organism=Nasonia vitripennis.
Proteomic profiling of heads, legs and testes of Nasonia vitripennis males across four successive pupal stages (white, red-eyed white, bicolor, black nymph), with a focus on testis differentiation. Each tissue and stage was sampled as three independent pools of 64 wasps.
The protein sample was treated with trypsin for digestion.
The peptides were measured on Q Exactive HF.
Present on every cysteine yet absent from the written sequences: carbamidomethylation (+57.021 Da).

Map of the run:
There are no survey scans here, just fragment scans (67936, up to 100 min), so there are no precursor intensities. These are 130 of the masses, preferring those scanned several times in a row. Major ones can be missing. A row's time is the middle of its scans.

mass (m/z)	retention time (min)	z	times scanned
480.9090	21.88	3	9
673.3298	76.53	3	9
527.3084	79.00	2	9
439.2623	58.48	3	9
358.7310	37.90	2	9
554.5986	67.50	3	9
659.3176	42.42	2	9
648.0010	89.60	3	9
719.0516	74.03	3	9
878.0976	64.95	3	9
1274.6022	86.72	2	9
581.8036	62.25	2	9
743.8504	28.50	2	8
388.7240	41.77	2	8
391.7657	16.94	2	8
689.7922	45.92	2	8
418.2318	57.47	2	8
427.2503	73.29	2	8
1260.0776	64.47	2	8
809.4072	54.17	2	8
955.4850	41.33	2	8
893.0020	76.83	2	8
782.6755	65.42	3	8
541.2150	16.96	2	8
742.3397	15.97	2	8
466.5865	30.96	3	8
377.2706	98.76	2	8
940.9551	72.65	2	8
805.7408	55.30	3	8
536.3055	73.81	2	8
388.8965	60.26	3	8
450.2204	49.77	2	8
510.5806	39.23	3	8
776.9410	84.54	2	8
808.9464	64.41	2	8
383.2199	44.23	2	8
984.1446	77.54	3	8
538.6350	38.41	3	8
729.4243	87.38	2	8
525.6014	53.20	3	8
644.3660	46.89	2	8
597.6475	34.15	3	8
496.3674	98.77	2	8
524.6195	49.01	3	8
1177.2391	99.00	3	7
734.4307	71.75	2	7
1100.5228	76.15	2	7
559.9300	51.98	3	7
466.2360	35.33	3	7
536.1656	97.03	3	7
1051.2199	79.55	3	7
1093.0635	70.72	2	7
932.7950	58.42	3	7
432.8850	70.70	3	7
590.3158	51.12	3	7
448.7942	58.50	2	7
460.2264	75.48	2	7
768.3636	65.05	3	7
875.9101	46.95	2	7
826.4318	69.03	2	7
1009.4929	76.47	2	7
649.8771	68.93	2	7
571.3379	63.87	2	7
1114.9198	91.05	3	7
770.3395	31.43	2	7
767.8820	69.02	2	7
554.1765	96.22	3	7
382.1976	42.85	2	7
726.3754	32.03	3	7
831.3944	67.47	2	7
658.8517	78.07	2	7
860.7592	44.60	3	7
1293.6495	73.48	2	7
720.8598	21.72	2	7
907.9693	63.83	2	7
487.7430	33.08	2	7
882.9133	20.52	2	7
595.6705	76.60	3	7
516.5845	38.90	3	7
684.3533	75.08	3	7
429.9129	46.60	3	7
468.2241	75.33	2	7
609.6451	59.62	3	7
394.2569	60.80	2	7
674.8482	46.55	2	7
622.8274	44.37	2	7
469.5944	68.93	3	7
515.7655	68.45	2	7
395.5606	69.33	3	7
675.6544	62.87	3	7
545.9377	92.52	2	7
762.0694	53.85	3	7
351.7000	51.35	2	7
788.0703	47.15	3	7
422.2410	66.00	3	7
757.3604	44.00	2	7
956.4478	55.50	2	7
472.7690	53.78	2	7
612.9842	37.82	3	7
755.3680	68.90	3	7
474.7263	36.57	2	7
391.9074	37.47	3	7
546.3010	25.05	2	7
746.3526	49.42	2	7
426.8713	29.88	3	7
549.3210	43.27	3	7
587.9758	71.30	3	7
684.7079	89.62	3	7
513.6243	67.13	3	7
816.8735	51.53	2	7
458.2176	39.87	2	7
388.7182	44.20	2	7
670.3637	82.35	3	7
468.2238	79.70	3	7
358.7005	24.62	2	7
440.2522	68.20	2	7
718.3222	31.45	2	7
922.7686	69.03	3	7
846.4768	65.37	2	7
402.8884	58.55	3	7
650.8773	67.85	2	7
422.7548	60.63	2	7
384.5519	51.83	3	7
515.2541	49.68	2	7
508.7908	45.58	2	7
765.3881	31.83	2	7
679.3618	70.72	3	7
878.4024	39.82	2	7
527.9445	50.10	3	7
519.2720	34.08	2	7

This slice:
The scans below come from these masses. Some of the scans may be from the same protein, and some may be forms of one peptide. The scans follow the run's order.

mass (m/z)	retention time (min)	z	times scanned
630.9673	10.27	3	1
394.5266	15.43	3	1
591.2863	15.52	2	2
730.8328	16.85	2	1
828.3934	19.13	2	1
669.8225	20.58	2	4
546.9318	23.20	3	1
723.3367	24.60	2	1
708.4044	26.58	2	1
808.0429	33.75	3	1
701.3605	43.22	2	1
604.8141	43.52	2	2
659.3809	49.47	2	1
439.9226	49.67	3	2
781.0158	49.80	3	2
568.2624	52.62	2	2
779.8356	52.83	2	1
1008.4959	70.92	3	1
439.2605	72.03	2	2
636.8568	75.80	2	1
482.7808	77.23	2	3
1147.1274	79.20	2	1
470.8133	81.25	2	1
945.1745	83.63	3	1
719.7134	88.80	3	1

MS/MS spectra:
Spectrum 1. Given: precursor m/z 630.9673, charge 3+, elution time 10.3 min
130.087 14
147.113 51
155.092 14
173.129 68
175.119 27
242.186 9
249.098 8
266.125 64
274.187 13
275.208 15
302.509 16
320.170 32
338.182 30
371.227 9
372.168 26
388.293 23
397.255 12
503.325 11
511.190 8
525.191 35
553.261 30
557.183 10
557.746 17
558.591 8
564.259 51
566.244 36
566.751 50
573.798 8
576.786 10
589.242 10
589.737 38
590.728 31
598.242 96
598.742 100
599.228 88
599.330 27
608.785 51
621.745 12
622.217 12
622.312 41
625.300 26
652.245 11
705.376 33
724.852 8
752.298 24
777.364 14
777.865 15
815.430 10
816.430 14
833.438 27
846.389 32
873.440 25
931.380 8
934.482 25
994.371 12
First choice: SIHTDKCDTQSDDIKK - 0.99
Protein: Peptidase M14 domain-containing protein (A0A7M7QXF9)
Labelled peaks: 173.129 = a(2) | 564.259 = y(14)^3 | 147.113 = y(1) | 705.376 = y(6) | 320.170 = b(3)-H2O | 338.182 = b(3) | 833.438 = y(7) | 625.300 = precursor-NH3^3 | 934.482 = y(8) | 752.298 = b(13)^2 | 388.293 = y(3) | 275.208 = y(2) | 777.865 = y(13)^2 iso1 | 130.087 = y(1)-NH3 | 777.364 = y(13)^2 | 503.325 = y(4) | 815.430 = y(7)-H2O

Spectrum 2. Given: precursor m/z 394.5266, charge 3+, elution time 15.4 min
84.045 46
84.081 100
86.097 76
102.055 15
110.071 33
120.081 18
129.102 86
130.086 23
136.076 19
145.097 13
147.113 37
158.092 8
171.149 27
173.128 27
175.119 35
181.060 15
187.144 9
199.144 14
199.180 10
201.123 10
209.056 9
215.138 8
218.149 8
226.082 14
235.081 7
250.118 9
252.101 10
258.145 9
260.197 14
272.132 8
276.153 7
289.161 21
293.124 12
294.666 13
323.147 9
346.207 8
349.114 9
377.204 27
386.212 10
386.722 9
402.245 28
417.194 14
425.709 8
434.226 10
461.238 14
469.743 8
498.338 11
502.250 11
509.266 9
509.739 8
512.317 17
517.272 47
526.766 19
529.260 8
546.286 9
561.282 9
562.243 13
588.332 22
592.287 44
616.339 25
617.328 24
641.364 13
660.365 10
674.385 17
First choice: ENANHVDLNR - 0.99
Protein: Peptidase M14 domain-containing protein (A0A7M7QXF9)
Labelled peaks: 86.097 = Imm-L/I | 517.272 = y(4) | 84.045 = Imm-E-H2O | 175.119 = y(1) | 110.071 = Imm-H | 402.245 = y(3) | 377.204 = y(6)^2 | 616.339 = y(5) | 289.161 = y(2) | 526.766 = y(9)^2 | 102.055 = a(1) | 226.082 = b(2)-H2O | 434.226 = y(7)^2 | 323.147 = internal-ANH | 469.743 = y(8)^2 | 425.709 = y(7)-NH3^2 | 158.092 = y(1)-NH3 | 272.132 = y(2)-NH3

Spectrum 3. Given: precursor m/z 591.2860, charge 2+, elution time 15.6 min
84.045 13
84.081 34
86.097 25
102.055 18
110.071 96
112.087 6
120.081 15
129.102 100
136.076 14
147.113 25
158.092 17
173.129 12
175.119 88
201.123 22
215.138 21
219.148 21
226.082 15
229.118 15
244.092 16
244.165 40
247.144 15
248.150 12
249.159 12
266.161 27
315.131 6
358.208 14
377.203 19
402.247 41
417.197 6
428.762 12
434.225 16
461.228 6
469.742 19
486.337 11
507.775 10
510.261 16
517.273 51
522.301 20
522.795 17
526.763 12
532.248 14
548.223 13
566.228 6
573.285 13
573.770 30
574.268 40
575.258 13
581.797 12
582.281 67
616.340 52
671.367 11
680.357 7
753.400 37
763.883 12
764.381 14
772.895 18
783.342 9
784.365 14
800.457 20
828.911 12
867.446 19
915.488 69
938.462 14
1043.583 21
The same neutral mass as scan 2, at another charge and at about the same time. The peaks in common include scan 2's y(1), y(3), y(4), y(5), y(6)^2, y(7)^2, y(8)^2 and y(9)^2.
First choice: ENANHVDLNR - 0.99
Protein: Peptidase M14 domain-containing protein (A0A7M7QXF9)
Labelled peaks: 110.071 = Imm-H | 175.119 = y(1) | 582.281 = precursor-H2O^2 | 616.340 = y(5) | 517.273 = y(4) | 402.247 = y(3) | 753.400 = y(6) | 86.097 = Imm-L/I | 201.123 = internal-DL-CO | 867.446 = y(7) | 469.742 = y(8)^2 | 377.203 = y(6)^2 | 102.055 = a(1) | 158.092 = y(1)-NH3 | 244.092 = b(2) | 434.225 = y(7)^2 | 226.082 = b(2)-H2O | 229.118 = internal-DL | 84.045 = Imm-E-H2O | 548.223 = b(5)-H2O | 526.763 = y(9)^2 | 461.228 = y(8)-NH3^2 | 112.087 = Imm-R-NH3 | 315.131 = b(3) | 566.228 = b(5)
Probable second peptide in the scan: HKDAQDVIVR, charge 2, m/z 590.83; its peaks: 266.161 = b(2) | 486.337 = y(4) | 800.457 = y(7) | 915.488 = y(8) | 1043.583 = y(9)

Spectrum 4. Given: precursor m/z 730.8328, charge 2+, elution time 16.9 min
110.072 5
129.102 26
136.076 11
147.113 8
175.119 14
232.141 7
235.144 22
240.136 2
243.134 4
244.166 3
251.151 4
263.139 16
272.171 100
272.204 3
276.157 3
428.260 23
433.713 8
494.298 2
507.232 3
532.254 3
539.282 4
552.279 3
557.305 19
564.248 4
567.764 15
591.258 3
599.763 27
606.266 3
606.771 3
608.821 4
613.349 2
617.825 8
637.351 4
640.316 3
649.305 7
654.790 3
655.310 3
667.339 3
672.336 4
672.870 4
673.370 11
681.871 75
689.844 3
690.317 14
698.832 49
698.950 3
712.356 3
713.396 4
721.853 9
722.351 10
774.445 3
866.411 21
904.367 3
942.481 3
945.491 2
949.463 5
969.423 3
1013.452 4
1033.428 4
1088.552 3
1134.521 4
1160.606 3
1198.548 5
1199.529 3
First choice: YVANM[+15.9949]HGDEPVGR - 0.99
Protein: Peptidase M14 domain-containing protein (A0A7M7QXF9)
Labelled peaks: 698.832 = precursor-CH4SO^2 | 599.763 = y(11)^2 | 428.260 = y(4) | 235.144 = a(2) | 866.411 = y(8) | 557.305 = y(5) | 263.139 = b(2) | 175.119 = y(1) | 136.076 = Imm-Y | 433.713 = y(8)^2 | 649.305 = y(12)^2 | 232.141 = y(2) | 110.072 = Imm-H | 1198.548 = y(11) | 564.248 = y(10)^2 | 1013.452 = y(9) | 672.336 = y(6) | 606.771 = b(11)-H2O^2 iso1 | 904.367 = b(8) | 606.266 = b(11)-H2O^2 | 507.232 = y(9)^2 | 655.310 = y(6)-NH3 | 591.258 = y(11)-NH3^2

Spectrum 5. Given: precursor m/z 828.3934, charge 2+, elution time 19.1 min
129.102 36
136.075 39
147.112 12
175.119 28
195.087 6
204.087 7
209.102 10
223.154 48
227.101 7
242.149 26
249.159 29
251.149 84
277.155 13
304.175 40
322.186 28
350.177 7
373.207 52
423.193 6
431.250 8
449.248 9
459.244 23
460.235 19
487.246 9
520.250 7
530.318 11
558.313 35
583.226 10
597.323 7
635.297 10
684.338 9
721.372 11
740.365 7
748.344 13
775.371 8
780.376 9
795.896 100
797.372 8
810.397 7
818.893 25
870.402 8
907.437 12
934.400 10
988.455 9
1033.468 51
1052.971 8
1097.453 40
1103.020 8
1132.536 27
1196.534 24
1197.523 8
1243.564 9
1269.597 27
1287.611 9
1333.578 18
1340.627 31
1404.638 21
First choice: HLAHVYADNNPTM[+15.9949]R at M+1 - 0.98
Protein: Peptidase M14 domain-containing protein (A0A7M7QXF9)
Labelled peaks: 251.149 = b(2) | 1033.468 = y(9)-CH4SO | 223.154 = a(2) | 1097.453 = y(9) | 304.175 = b(3)-H2O | 136.075 = Imm-Y | 558.313 = b(5) | 1340.627 = y(12)-CH4SO | 322.186 = b(3) | 175.119 = y(1) | 1269.597 = y(11)-CH4SO | 1132.536 = y(10)-CH4SO | 818.893 = precursor-H2O^2 | 1196.534 = y(10) | 459.244 = b(4) | 1404.638 = y(12) | 1333.578 = y(11) | 748.344 = y(6) | 907.437 = b(8) | 530.318 = a(5) | 721.372 = b(6) | 934.400 = y(8) | 209.102 = internal-AH | 684.338 = y(6)-CH4SO | 870.402 = y(8)-CH4SO | 431.250 = a(4) | 520.250 = y(4)

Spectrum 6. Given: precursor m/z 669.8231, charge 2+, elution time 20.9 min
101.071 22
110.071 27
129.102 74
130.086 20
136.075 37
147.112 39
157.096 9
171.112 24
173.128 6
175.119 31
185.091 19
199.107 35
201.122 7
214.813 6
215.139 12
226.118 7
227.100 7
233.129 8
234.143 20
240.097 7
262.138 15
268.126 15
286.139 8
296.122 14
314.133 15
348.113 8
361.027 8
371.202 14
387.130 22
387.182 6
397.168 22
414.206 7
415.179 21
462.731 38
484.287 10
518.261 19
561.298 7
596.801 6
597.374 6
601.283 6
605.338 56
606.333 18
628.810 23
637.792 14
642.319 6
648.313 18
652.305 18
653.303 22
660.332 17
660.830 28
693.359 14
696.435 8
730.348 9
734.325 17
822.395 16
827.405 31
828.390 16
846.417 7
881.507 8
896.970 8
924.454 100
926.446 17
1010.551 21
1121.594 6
First choice: TPSEPPPDHFSK - 0.99
Protein: VWFA domain-containing protein (A0A7M7QED3)
Labelled peaks: 924.454 = y(8) | 129.102 = y(1)-H2O | 147.112 = y(1) | 462.731 = y(8)^2 | 199.107 = b(2) | 827.405 = y(7) | 110.071 = Imm-H | 171.112 = a(2) | 397.168 = b(4)-H2O | 415.179 = b(4) | 130.086 = y(1)-NH3 | 234.143 = y(2) | 268.126 = b(3)-H2O | 314.133 = internal-PSE | 296.122 = internal-PSE-H2O | 730.348 = y(6) | 286.139 = b(3) | 414.206 = y(7)^2

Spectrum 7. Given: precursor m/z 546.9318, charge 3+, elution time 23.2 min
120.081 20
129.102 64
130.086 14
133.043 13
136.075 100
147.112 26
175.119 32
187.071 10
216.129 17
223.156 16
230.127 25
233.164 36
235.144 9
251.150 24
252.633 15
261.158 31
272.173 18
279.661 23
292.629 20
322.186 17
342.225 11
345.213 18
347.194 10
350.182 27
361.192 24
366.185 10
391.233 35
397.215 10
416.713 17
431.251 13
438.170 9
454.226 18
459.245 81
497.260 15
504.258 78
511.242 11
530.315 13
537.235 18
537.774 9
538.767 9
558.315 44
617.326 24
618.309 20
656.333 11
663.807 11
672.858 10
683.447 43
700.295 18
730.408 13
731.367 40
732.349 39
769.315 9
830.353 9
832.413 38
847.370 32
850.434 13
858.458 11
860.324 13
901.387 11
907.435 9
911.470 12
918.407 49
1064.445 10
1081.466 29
First choice: HLAHVYADNNPTMR - 0.99
Protein: Peptidase M14 domain-containing protein (A0A7M7QXF9)
Labelled peaks: 136.075 = Imm-Y | 459.245 = b(4) | 504.258 = y(4) | 918.407 = y(8) | 558.315 = b(5) | 732.349 = y(6) | 847.370 = y(7) | 175.119 = y(1) | 1081.466 = y(9) | 230.127 = b(4)^2 | 251.150 = b(2) | 361.192 = b(6)^2 | 279.661 = b(5)^2 | 618.309 = y(5) | 454.226 = b(8)^2 | 322.186 = b(3) | 223.156 = a(2) | 252.633 = y(4)^2 | 530.315 = a(5) | 431.251 = a(4) | 511.242 = b(9)^2 | 901.387 = y(8)-NH3 | 187.071 = internal-AD | 1064.445 = y(9)-NH3 | 907.435 = b(8) | 830.353 = y(7)-NH3

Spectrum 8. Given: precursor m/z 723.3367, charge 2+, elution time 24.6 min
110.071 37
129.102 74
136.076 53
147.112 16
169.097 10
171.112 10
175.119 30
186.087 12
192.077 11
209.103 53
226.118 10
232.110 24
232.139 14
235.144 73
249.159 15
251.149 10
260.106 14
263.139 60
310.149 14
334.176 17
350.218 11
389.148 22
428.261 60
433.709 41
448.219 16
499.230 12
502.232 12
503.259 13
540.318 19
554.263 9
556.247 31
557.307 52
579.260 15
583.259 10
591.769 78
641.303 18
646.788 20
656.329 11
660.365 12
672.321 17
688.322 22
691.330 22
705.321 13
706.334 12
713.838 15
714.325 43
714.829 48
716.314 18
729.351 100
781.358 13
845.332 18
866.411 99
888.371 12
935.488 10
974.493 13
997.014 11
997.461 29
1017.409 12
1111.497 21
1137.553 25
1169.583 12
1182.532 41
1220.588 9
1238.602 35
First choice: YVANMHGDEPVGR at M+1 - 0.99
Protein: Peptidase M14 domain-containing protein (A0A7M7QXF9)
Labelled peaks: 729.351 = y(7) | 866.411 = y(8) | 591.769 = y(11)^2 | 235.144 = a(2) | 428.261 = y(4) | 263.139 = b(2) | 136.076 = Imm-Y | 557.307 = y(5) | 714.829 = precursor-NH3^2 iso1 | 714.325 = precursor-NH3^2 | 433.709 = y(8)^2 | 1182.532 = y(11) | 110.071 = Imm-H | 556.247 = y(10)^2 | 175.119 = y(1) | 688.322 = a(6) | 1111.497 = y(10) | 641.303 = y(12)^2 | 716.314 = b(6) | 334.176 = b(3) | 448.219 = b(4) | 579.260 = b(5) | 232.139 = y(2) | 888.371 = b(8) | 499.230 = y(9)^2 | 186.087 = internal-AN | 1017.409 = b(9) | 583.259 = y(11)-NH3^2 | 171.112 = internal-VA

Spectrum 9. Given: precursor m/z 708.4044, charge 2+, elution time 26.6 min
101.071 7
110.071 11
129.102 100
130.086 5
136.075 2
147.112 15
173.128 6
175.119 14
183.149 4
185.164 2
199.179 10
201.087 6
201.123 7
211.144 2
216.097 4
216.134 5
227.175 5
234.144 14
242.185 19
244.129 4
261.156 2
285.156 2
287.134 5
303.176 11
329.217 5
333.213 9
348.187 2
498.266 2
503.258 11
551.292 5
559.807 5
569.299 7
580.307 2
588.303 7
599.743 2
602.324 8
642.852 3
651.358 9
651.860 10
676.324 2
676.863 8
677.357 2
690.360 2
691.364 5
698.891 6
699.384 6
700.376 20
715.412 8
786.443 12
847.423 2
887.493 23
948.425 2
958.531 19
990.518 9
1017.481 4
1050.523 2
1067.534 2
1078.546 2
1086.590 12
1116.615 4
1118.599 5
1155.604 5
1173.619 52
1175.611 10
First choice: unassigned
Seems to contain ions of: LKSQATALVAEQR, charge 2, m/z 707.90; its peaks: 175.119 = y(1) | 242.185 = b(2) | 303.176 = y(2) | 329.217 = b(3) | 503.258 = y(4) | 602.324 = y(5) | 715.412 = y(6) | 786.443 = y(7) | 887.493 = y(8) | 958.531 = y(9) | 1086.590 = y(10) | 1173.619 = y(11)

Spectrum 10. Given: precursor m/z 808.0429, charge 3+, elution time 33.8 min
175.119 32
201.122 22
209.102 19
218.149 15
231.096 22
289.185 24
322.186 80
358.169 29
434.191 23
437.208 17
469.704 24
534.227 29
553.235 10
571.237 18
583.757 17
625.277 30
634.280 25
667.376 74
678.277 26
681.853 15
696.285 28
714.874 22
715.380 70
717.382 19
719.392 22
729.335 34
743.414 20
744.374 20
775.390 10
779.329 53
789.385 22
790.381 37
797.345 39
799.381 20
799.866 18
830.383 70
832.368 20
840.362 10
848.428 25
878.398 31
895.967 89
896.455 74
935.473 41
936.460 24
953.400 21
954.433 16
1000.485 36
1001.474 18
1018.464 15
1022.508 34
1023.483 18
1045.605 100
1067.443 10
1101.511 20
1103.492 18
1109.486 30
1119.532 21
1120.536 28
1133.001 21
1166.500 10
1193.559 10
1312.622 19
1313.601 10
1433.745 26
First choice: GVTEANAVHDDPNTGITGCDHLK at M+1 - 0.85
Protein: VWFA domain-containing protein (A0A7M7QED3)
Labelled peaks: 830.383 = y(7) | 1000.485 = y(9) | 729.335 = y(6) | 1109.486 = b(11) | 1133.001 = y(21)^2 | 1312.622 = y(12) | 840.362 = y(15)^2

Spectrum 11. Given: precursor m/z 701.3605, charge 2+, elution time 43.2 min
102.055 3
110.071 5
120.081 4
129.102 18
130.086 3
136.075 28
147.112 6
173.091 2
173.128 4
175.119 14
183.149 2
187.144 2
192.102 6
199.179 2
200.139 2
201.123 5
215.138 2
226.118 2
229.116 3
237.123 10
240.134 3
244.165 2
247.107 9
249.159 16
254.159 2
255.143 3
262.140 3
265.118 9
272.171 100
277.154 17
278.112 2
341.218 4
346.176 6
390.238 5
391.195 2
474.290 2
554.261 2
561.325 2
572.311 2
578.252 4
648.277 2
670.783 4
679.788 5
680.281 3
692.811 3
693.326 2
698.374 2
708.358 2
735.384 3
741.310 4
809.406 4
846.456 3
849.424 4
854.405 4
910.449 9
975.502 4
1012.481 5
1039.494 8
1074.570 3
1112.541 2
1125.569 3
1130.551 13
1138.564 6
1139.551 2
First choice: YLLYNYGKDPR - 0.99
Protein: Peptidase M14 domain-containing protein (A0A7M7QXF9)
Labelled peaks: 272.171 = y(2) | 136.075 = Imm-Y | 277.154 = b(2) | 249.159 = a(2) | 175.119 = y(1) | 1130.551 = b(9) | 1012.481 = y(8) | 390.238 = b(3) | 849.424 = y(7) | 1125.569 = y(9) | 255.143 = y(2)-NH3 | 735.384 = y(6) | 278.112 = internal-YN | 572.311 = y(5) | 254.159 = y(2)-H2O | 1112.541 = b(9)-H2O | 391.195 = internal-LYN | 554.261 = internal-LYNY

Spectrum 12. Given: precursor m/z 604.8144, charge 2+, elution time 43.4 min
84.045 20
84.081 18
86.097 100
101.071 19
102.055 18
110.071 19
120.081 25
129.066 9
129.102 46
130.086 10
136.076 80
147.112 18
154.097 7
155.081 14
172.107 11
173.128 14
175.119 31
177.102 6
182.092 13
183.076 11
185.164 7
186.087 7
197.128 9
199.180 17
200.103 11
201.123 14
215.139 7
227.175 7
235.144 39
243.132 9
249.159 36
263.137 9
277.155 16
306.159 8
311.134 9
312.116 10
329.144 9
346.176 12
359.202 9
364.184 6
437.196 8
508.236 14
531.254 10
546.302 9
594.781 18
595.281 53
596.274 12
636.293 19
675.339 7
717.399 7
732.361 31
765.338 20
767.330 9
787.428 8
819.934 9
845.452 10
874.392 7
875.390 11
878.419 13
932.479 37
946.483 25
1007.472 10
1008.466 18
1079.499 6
First choice: LYSIGESVQGR - 0.99
Protein: Peptidase M14 domain-containing protein (A0A7M7QXF9)
Labelled peaks: 86.097 = Imm-L/I | 136.076 = Imm-Y | 932.479 = y(9) | 249.159 = a(2) | 175.119 = y(1) | 732.361 = y(7) | 84.045 = Imm-E-H2O | 101.071 = Imm-Q | 102.055 = Imm-E | 277.155 = b(2) | 346.176 = b(3)-H2O | 845.452 = y(8) | 546.302 = y(5) | 675.339 = y(6) | 364.184 = b(3)
Probable second peptide in the scan: QAELEQAMMR, charge 2, m/z 603.78; its peaks: 200.103 = b(2) | 306.159 = y(2) | 329.144 = b(3) | 437.196 = y(3) | 508.236 = y(4) | 636.293 = y(5) | 765.338 = y(6) | 878.419 = y(7)

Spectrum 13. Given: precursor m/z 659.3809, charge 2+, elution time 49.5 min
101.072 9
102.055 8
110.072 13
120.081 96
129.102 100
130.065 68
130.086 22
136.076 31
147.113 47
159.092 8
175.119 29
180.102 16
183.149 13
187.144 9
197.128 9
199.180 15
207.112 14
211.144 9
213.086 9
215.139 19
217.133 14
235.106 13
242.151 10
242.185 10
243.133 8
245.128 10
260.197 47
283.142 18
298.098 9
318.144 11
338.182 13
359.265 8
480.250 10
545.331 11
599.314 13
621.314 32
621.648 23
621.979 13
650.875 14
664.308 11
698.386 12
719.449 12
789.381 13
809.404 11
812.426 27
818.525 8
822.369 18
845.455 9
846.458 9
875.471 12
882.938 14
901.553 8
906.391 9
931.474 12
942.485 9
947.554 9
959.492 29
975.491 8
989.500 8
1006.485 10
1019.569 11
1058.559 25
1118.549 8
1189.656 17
First choice: KGNAEVVNFVLK - 0.99
Protein: Peptidase M14 domain-containing protein (A0A7M7QXF9)
Labelled peaks: 129.102 = y(1)-H2O | 120.081 = Imm-F | 260.197 = y(2) | 147.113 = y(1) | 959.492 = b(9) | 812.426 = b(8) | 1058.559 = b(10) | 130.086 = y(1)-NH3 | 283.142 = b(3)-NH3 | 1189.656 = y(11) | 599.314 = b(6) | 698.386 = b(7) | 719.449 = y(6) | 480.250 = b(9)^2 | 242.185 = y(2)-H2O | 947.554 = y(8) | 359.265 = y(3) | 102.055 = Imm-E

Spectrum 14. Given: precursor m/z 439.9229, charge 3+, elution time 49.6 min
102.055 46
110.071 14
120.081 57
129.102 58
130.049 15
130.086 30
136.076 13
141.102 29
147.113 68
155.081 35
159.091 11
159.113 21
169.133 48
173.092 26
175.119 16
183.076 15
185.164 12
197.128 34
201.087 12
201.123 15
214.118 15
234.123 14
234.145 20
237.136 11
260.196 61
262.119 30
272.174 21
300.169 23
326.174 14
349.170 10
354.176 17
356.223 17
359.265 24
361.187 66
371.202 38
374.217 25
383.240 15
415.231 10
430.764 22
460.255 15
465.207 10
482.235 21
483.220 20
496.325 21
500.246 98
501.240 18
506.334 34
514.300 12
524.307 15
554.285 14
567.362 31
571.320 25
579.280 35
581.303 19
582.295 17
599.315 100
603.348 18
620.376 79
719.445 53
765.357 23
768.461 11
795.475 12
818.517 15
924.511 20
Same neutral mass as scan 13, at another charge and at about the same time. Shared peaks include that scan's b(6), y(1), y(2), y(3) and y(6).
First choice: KGNAEVVNFVLK - 0.99
Protein: Peptidase M14 domain-containing protein (A0A7M7QXF9)
Labelled peaks: 599.315 = b(6) | 500.246 = b(5) | 620.376 = y(5) | 147.113 = y(1) | 361.187 = internal-VNF | 260.196 = y(2) | 129.102 = y(1)-H2O | 120.081 = Imm-F | 719.445 = y(6) | 102.055 = Imm-E | 371.202 = b(4) | 506.334 = y(4) | 130.086 = y(1)-NH3 | 262.119 = internal-NF | 571.320 = a(6) | 359.265 = y(3) | 300.169 = b(3) | 482.235 = b(5)-H2O | 272.174 = a(3) | 483.220 = b(5)-NH3 | 581.303 = b(6)-H2O | 603.348 = y(5)-NH3 | 354.176 = b(4)-NH3 | 818.517 = y(7) | 214.118 = internal-VN | 460.255 = internal-VVNF | 234.123 = internal-NF-CO
Probable second peptide in the scan: EAPVEDIALHVK, charge 3, m/z 440.91; its peaks: 201.087 = b(2) | 383.240 = y(3) | 496.325 = y(4) | 567.362 = y(5) | 795.475 = y(7) | 924.511 = y(8)

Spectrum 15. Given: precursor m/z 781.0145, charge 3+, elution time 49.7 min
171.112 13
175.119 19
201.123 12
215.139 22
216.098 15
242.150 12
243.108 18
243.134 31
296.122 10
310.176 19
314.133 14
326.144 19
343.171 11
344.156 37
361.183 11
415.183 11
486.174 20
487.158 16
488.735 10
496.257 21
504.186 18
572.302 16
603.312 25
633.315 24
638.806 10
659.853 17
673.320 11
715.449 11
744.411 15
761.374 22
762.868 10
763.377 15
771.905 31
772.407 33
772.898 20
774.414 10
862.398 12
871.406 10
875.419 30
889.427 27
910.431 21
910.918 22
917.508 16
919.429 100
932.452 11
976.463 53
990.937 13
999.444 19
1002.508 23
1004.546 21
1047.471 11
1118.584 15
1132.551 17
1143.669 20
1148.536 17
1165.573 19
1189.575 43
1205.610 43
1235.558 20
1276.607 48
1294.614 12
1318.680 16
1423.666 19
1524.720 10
First choice: AGNTCPSETFSGGVTNGAHWYK - 0.99
Protein: Peptidase M14 domain-containing protein (A0A7M7QXF9)
Labelled peaks: 919.429 = y(17)^2 | 976.463 = y(8) | 1276.607 = y(12) | 1189.575 = y(11) | 344.156 = b(4) | 875.419 = y(7) | 633.315 = y(4) | 761.374 = y(6) | 910.918 = y(17)-NH3^2 | 910.431 = y(17)-H2O^2 | 496.257 = y(3) | 486.174 = b(5)-H2O | 326.144 = b(4)-H2O | 1423.666 = y(13) | 999.444 = y(18)^2 | 310.176 = y(2) | 504.186 = b(5) | 243.108 = b(3) | 1132.551 = y(10) | 487.158 = b(5)-NH3 | 216.098 = internal-NT | 314.133 = internal-PSE | 990.937 = y(18)-NH3^2 | 201.123 = internal-VT | 415.183 = internal-PSET | 1524.720 = y(14) | 762.868 = y(14)^2 | 638.806 = y(12)^2 | 296.122 = internal-PSE-H2O | 488.735 = y(8)^2

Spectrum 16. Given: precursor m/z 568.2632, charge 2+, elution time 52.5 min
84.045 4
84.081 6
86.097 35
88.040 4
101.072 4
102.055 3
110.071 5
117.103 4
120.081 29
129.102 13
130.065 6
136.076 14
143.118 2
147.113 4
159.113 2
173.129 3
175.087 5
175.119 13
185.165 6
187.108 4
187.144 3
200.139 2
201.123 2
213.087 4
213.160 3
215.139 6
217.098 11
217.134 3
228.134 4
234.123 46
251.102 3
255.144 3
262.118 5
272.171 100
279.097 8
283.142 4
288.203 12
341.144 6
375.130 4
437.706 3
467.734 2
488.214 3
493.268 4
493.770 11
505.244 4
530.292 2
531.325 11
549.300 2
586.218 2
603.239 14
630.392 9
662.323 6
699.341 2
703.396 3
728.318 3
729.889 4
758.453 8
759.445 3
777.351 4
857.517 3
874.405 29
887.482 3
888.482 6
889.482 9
First choice: NFPDQFDPR - 0.99
Protein: Peptidase M14 domain-containing protein (A0A7M7QXF9)
Labelled peaks: 272.171 = y(2) | 234.123 = a(2) | 120.081 = Imm-F | 874.405 = y(7) | 603.239 = internal-PDQFD | 175.119 = y(1) | 341.144 = internal-PDQ | 662.323 = y(5) | 262.118 = b(2) | 84.045 = Imm-Q-NH3 | 777.351 = y(6) | 101.072 = Imm-Q | 88.040 = Imm-D | 213.087 = internal-PD | 255.144 = y(2)-NH3 | 437.706 = y(7)^2 | 488.214 = internal-FPDQ

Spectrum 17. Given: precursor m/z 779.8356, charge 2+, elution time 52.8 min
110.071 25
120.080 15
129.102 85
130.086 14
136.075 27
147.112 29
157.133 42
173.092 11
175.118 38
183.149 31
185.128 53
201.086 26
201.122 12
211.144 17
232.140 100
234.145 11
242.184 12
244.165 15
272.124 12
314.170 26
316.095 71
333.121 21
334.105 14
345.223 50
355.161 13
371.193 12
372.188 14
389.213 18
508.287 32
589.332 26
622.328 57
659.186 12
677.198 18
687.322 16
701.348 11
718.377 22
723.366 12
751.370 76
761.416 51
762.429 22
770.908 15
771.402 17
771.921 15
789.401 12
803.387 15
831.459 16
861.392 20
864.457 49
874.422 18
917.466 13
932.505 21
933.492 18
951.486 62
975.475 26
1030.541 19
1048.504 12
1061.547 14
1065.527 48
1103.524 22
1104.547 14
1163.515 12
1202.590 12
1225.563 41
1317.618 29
First choice: EGM[+15.9949]CNSLENYIGR - 0.99
Protein: Peptidase M14 domain-containing protein (A0A7M7QXF9)
Labelled peaks: 232.140 = y(2) | 751.370 = y(6) | 316.095 = b(3)-H2O | 951.486 = y(8) | 622.328 = y(5) | 345.223 = y(3) | 864.457 = y(7) | 1065.527 = y(9) | 1225.563 = y(10) | 175.118 = y(1) | 508.287 = y(4) | 136.075 = Imm-Y | 677.198 = b(6)-H2O | 334.105 = b(3) | 201.122 = internal-SL | 1048.504 = y(9)-NH3

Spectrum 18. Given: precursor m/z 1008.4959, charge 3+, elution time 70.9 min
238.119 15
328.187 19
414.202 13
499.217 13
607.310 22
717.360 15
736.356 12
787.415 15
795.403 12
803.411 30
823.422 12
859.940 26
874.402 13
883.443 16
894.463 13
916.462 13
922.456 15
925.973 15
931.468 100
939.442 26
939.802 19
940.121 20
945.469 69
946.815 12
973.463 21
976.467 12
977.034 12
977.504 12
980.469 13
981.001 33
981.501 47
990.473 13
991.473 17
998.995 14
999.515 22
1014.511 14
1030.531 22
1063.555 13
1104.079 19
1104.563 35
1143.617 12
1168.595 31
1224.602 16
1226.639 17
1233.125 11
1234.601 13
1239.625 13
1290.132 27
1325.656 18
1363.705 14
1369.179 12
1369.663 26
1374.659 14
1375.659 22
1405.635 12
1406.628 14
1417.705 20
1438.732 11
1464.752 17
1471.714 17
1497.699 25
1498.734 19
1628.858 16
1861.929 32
First choice: STPSANEEFVVPHYTHYEELKELFR at M+1 - 0.99
Protein: Peptidase M14 domain-containing protein (A0A7M7QXF9)
Labelled peaks: 931.468 = y(14)^2 | 945.469 = y(23)^3 | 981.501 = y(15)^2 iso1 | 981.001 = y(15)^2 | 1861.929 = y(14) | 1168.595 = y(18)^2 | 1290.132 = y(20)^2 | 1030.531 = y(16)^2 | 1417.705 = y(23)^2 | 1104.079 = y(17)^2 | 1325.656 = y(21)^2 | 1464.752 = y(11) | 1226.639 = y(9) | 1224.602 = y(19)-NH3^2 | 922.456 = y(14)-H2O^2 | 1363.705 = y(10) | 499.217 = internal-PSANE | 1369.179 = y(22)^2 | 1233.125 = y(19)^2

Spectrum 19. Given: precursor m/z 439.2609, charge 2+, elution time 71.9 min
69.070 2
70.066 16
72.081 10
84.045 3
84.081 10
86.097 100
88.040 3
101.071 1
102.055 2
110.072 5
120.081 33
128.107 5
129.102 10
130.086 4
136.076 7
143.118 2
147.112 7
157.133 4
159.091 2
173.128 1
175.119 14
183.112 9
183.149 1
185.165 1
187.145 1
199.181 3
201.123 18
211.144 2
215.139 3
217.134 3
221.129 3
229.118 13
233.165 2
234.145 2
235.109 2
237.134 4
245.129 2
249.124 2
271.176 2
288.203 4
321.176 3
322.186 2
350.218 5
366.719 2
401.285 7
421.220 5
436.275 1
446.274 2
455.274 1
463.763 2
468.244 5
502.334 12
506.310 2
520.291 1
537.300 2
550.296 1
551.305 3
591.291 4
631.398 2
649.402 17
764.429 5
First choice: LDFTLIR - 0.99
Protein: Peptidase M14 domain-containing protein (A0A7M7QXF9)
Labelled peaks: 86.097 = Imm-L/I | 120.081 = Imm-F | 201.123 = a(2) | 649.402 = y(5) | 175.119 = y(1) | 229.118 = b(2) | 502.334 = y(4) | 401.285 = y(3) | 764.429 = y(6) | 288.203 = y(2) | 221.129 = internal-FT-CO | 88.040 = Imm-D | 215.139 = internal-TL | 249.124 = internal-FT | 631.398 = y(5)-H2O | 271.176 = y(2)-NH3 | 187.145 = internal-TL-CO

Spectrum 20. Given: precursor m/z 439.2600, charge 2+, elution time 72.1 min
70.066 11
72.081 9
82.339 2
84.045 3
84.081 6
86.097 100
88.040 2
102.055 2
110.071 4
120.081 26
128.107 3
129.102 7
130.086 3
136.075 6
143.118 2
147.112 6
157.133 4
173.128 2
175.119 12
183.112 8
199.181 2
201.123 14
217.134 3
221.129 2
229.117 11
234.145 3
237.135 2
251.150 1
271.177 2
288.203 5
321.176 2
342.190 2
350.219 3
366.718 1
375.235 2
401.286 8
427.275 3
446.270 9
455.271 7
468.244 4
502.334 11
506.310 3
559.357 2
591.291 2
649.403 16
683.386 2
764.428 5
The same precursor as scan 19 and at about the same time. Recurring here: scan 19's b(2), y(1), y(2), y(3), y(4), y(5) and y(6).
First choice: LDFTLIR - 0.99
Protein: Peptidase M14 domain-containing protein (A0A7M7QXF9)
Labelled peaks: 86.097 = Imm-L/I | 120.081 = Imm-F | 649.403 = y(5) | 201.123 = a(2) | 175.119 = y(1) | 229.117 = b(2) | 502.334 = y(4) | 401.286 = y(3) | 764.428 = y(6) | 288.203 = y(2) | 88.040 = Imm-D | 271.177 = y(2)-NH3

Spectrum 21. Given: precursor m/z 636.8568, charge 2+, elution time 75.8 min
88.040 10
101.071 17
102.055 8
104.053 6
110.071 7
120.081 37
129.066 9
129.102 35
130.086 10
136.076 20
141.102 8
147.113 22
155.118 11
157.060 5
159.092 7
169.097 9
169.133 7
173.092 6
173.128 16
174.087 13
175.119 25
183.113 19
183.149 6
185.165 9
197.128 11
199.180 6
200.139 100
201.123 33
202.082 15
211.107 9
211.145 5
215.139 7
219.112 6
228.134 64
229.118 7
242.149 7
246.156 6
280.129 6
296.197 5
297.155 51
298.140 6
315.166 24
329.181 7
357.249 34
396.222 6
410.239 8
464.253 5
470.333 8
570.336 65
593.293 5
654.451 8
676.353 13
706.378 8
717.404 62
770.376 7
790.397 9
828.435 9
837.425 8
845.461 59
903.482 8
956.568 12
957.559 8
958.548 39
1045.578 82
First choice: NLSLQFPNLAR - 0.99
Protein: Peptidase M14 domain-containing protein (A0A7M7QXF9)
Labelled peaks: 200.139 = a(2) | 1045.578 = y(9) | 570.336 = y(5) | 228.134 = b(2) | 717.404 = y(6) | 845.461 = y(7) | 297.155 = b(3)-H2O | 958.548 = y(8) | 120.081 = Imm-F | 201.123 = internal-LS | 175.119 = y(1) | 315.166 = b(3) | 183.113 = internal-LS-H2O | 101.071 = Imm-Q | 173.128 = internal-LS-CO | 211.107 = b(2)-NH3 | 828.435 = y(7)-NH3 | 410.239 = b(4)-H2O | 329.181 = internal-SLQ | 242.149 = internal-LQ | 298.140 = b(3)-NH3 | 396.222 = internal-PNLA | 246.156 = y(2)

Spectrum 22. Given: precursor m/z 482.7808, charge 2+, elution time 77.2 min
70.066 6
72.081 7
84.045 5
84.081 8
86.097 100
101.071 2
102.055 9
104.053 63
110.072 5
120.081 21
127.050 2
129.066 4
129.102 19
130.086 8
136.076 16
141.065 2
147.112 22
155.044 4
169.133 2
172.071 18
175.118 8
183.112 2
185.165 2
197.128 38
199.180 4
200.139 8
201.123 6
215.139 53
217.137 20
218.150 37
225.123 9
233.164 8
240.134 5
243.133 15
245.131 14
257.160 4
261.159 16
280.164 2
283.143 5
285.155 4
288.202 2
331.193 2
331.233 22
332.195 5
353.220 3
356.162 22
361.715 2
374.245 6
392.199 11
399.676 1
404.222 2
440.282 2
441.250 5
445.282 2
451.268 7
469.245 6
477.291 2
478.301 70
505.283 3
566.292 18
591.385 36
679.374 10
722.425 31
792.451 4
First choice: ELMIFLAK - 0.99
Protein: Peptidase M14 domain-containing protein (A0A7M7QXF9)
Labelled peaks: 86.097 = Imm-L/I | 478.301 = y(4) | 104.053 = Imm-M | 215.139 = a(2) | 218.150 = y(2) | 591.385 = y(5) | 722.425 = y(6) | 147.112 = y(1) | 331.233 = y(3) | 356.162 = b(3)-H2O | 120.081 = Imm-F | 217.137 = internal-LM-CO | 129.102 = y(1)-H2O | 261.159 = internal-IF | 243.133 = b(2) | 245.131 = internal-LM | 392.199 = internal-MIF | 225.123 = b(2)-H2O | 102.055 = a(1) | 200.139 = y(2)-H2O | 84.081 = Imm-K-NH3 | 233.164 = internal-IF-CO | 130.086 = y(1)-NH3 | 374.245 = internal-IFL | 469.245 = b(4)-H2O | 201.123 = y(2)-NH3 | 332.195 = internal-FLA | 84.045 = Imm-E-H2O | 505.283 = internal-LMIF | 445.282 = internal-IFLA | 361.715 = y(6)^2

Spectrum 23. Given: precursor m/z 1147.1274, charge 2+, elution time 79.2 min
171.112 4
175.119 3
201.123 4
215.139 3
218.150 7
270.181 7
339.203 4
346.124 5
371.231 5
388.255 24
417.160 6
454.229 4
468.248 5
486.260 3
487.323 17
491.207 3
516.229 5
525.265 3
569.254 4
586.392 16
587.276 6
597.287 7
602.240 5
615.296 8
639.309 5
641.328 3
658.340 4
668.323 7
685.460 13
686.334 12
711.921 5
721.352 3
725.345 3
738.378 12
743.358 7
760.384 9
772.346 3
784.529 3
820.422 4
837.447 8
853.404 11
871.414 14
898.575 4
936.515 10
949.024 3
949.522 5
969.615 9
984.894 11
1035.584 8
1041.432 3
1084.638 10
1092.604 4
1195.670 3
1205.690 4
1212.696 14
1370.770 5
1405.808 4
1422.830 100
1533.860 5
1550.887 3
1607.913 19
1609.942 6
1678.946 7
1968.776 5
First choice: GLVTDEAGQPIQDANVVVVGIAK - 0.99
Protein: Peptidase M14 domain-containing protein (A0A7M7QXF9)
Labelled peaks: 1422.830 = y(14) | 388.255 = y(4) | 1607.913 = y(16) | 487.323 = y(5) | 586.392 = y(6) | 871.414 = b(9) | 1212.696 = y(12) | 685.460 = y(7) | 686.334 = b(7) | 853.404 = b(9)-H2O | 1084.638 = y(11) | 969.615 = y(10) | 615.296 = b(6) | 218.150 = y(2) | 743.358 = b(8) | 1678.946 = y(17) | 668.323 = b(7)-H2O | 270.181 = b(3) | 597.287 = b(6)-H2O | 417.160 = internal-TDEA | 346.124 = internal-TDE | 371.231 = b(4) | 468.248 = b(5)-H2O | 639.309 = internal-PIQDAN | 1533.860 = y(15)-NH3 | 711.921 = y(14)^2 | 898.575 = y(9) | 454.229 = internal-PIQD | 171.112 = b(2) | 658.340 = a(7) | 339.203 = internal-QPI | 201.123 = y(2)-NH3 | 1405.808 = y(14)-NH3 | 486.260 = b(5) | 725.345 = b(8)-H2O | 525.265 = internal-PIQDA | 1195.670 = y(12)-NH3 | 1550.887 = y(15) | 784.529 = y(8)

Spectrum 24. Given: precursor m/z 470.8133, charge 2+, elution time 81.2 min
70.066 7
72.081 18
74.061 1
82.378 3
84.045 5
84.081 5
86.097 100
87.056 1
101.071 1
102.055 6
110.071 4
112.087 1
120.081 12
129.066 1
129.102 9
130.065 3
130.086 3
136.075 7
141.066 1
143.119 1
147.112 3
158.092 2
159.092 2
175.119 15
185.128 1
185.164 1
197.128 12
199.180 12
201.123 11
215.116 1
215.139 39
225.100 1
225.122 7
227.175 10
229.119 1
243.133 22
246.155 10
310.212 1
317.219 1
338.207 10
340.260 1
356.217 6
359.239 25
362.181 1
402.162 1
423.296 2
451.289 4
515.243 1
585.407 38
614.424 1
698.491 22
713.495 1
First choice: ELLLLLAR - 0.99
Protein: Peptidase M14 domain-containing protein (A0A7M7QXF9)
Labelled peaks: 86.097 = Imm-L/I | 215.139 = a(2) | 585.407 = y(5) | 359.239 = y(3) | 243.133 = b(2) | 698.491 = y(6) | 175.119 = y(1) | 199.180 = internal-LL-CO | 227.175 = internal-LL | 338.207 = b(3)-H2O | 246.155 = y(2) | 225.122 = b(2)-H2O | 102.055 = a(1) | 356.217 = b(3) | 84.045 = Imm-E-H2O | 451.289 = b(4)-H2O | 158.092 = y(1)-NH3 | 185.128 = internal-LA | 340.260 = internal-LLL | 112.087 = Imm-R-NH3

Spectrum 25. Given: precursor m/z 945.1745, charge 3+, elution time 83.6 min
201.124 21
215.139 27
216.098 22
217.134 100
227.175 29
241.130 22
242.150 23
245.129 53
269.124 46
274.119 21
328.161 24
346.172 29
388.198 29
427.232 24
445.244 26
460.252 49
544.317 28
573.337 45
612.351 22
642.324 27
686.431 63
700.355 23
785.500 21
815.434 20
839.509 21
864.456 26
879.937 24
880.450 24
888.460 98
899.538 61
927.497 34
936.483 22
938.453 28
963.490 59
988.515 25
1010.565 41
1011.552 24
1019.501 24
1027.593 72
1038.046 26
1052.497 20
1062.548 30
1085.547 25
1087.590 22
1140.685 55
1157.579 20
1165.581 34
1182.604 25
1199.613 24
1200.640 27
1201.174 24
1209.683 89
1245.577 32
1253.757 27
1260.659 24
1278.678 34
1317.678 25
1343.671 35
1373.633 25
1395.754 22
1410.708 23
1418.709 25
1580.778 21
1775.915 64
First choice: NTPFTVVVSLPLFNNQVSTYHVQTK - 0.90
Protein: VWFA domain-containing protein (A0A7M7QED3)
Labelled peaks: 888.460 = y(15)^2 | 1775.915 = y(15) | 963.490 = y(8) | 927.497 = b(9)-H2O | 1062.548 = y(9) | 544.317 = internal-PFTVV | 642.324 = b(6)-H2O | 1038.046 = y(18)^2 | 445.244 = internal-PFTV | 988.515 = y(17)^2 | 1418.709 = y(12) | 879.937 = y(15)-NH3^2 | 936.483 = y(16)-NH3^2 | 216.098 = b(2) | 612.351 = y(5) | 1087.590 = y(19)^2
Probable second peptide in the scan: GNPFPSIVTHSTDGGLLIQNVLLNQAK, charge 3, m/z 945.18; its peaks: 269.124 = b(3) | 460.252 = y(4) | 573.337 = y(5) | 899.538 = y(8) | 1027.593 = y(9) | 1140.685 = y(10) | 1253.757 = y(11) | 1580.778 = b(16)

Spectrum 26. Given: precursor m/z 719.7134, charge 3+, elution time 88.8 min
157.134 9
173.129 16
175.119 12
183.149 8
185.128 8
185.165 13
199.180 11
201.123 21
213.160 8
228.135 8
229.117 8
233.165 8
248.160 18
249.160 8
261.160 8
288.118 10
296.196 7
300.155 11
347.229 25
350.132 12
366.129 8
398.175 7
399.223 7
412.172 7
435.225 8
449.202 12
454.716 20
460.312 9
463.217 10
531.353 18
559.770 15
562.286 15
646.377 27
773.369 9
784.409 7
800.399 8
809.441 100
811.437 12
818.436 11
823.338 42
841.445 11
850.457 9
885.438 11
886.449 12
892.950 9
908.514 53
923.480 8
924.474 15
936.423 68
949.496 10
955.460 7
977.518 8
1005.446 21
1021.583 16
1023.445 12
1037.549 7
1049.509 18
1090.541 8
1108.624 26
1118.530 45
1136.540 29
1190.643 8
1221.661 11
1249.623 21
First choice: YCDRDLILSLVYDAIVTK - 0.99
Protein: VWFA domain-containing protein (A0A7M7QED3)
Labelled peaks: 809.441 = y(7) | 936.423 = b(7) | 908.514 = y(8) | 1118.530 = b(9)-H2O | 823.338 = b(6) | 1136.540 = b(9) | 646.377 = y(6) | 1108.624 = y(10) | 347.229 = y(3) | 201.123 = internal-LS | 1249.623 = b(10) | 531.353 = y(5) | 248.160 = y(2) | 1049.509 = b(8) | 173.129 = internal-LS-CO | 1021.583 = y(9) | 559.770 = b(9)-H2O^2 | 185.165 = internal-LV-CO | 449.202 = internal-VYDA | 350.132 = internal-YDA | 300.155 = internal-DAI | 463.217 = internal-YDAI | 157.134 = internal-AI-CO | 460.312 = y(4) | 185.128 = internal-AI | 213.160 = internal-LV | 229.117 = internal-DL | 399.223 = internal-DAIV | 412.172 = b(6)^2

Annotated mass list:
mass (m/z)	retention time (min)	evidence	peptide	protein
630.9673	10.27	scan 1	SIHTDKCDTQSDDIKK	Peptidase M14 domain-containing protein (A0A7M7QXF9)
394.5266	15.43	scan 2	ENANHVDLNR	Peptidase M14 domain-containing protein (A0A7M7QXF9)
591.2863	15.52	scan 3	ENANHVDLNR	Peptidase M14 domain-containing protein (A0A7M7QXF9)
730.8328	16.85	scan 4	YVANM[+15.9949]HGDEPVGR	Peptidase M14 domain-containing protein (A0A7M7QXF9)
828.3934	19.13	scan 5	HLAHVYADNNPTM[+15.9949]R at M+1	Peptidase M14 domain-containing protein (A0A7M7QXF9)
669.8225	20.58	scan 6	TPSEPPPDHFSK	VWFA domain-containing protein (A0A7M7QED3)
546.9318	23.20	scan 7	HLAHVYADNNPTMR	Peptidase M14 domain-containing protein (A0A7M7QXF9)
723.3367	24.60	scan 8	YVANMHGDEPVGR at M+1	Peptidase M14 domain-containing protein (A0A7M7QXF9)
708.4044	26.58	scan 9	no label	-
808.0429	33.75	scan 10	GVTEANAVHDDPNTGITGCDHLK at M+1	VWFA domain-containing protein (A0A7M7QED3)
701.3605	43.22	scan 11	YLLYNYGKDPR	Peptidase M14 domain-containing protein (A0A7M7QXF9)
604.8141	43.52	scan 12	LYSIGESVQGR	Peptidase M14 domain-containing protein (A0A7M7QXF9)
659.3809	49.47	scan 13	KGNAEVVNFVLK	Peptidase M14 domain-containing protein (A0A7M7QXF9)
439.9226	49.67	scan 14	KGNAEVVNFVLK	Peptidase M14 domain-containing protein (A0A7M7QXF9)
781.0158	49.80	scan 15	AGNTCPSETFSGGVTNGAHWYK	Peptidase M14 domain-containing protein (A0A7M7QXF9)
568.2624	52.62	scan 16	NFPDQFDPR	Peptidase M14 domain-containing protein (A0A7M7QXF9)
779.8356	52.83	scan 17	EGM[+15.9949]CNSLENYIGR	Peptidase M14 domain-containing protein (A0A7M7QXF9)
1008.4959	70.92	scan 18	STPSANEEFVVPHYTHYEELKELFR at M+1	Peptidase M14 domain-containing protein (A0A7M7QXF9)
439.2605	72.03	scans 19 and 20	LDFTLIR	Peptidase M14 domain-containing protein (A0A7M7QXF9)
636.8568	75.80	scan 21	NLSLQFPNLAR	Peptidase M14 domain-containing protein (A0A7M7QXF9)
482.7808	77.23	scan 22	ELMIFLAK	Peptidase M14 domain-containing protein (A0A7M7QXF9)
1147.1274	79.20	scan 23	GLVTDEAGQPIQDANVVVVGIAK	Peptidase M14 domain-containing protein (A0A7M7QXF9)
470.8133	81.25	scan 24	ELLLLLAR	Peptidase M14 domain-containing protein (A0A7M7QXF9)
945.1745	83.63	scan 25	NTPFTVVVSLPLFNNQVSTYHVQTK	VWFA domain-containing protein (A0A7M7QED3)
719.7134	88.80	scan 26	YCDRDLILSLVYDAIVTK	VWFA domain-containing protein (A0A7M7QED3)

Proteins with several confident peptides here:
- Scans 1, 2, 3, 4, 5, 7, 8, 11, 12, 13, 14, 15, 16, 17, 18, 19, 20, 21, 22, 23 and 24: 16 peptides of Peptidase M14 domain-containing protein (A0A7M7QXF9). These scans cover residues 22-57, 91-122, 148-179, 247-282, 339-361, 401-412, 470-480, 516-523, 822-828 and 1037-1052 of its 1668 residues.
- Scans 6, 10, 25 and 26: 4 peptides of VWFA domain-containing protein (A0A7M7QED3). These scans cover residues 670-694, 813-830, 886-897 and 1157-1179 of its 1281 residues.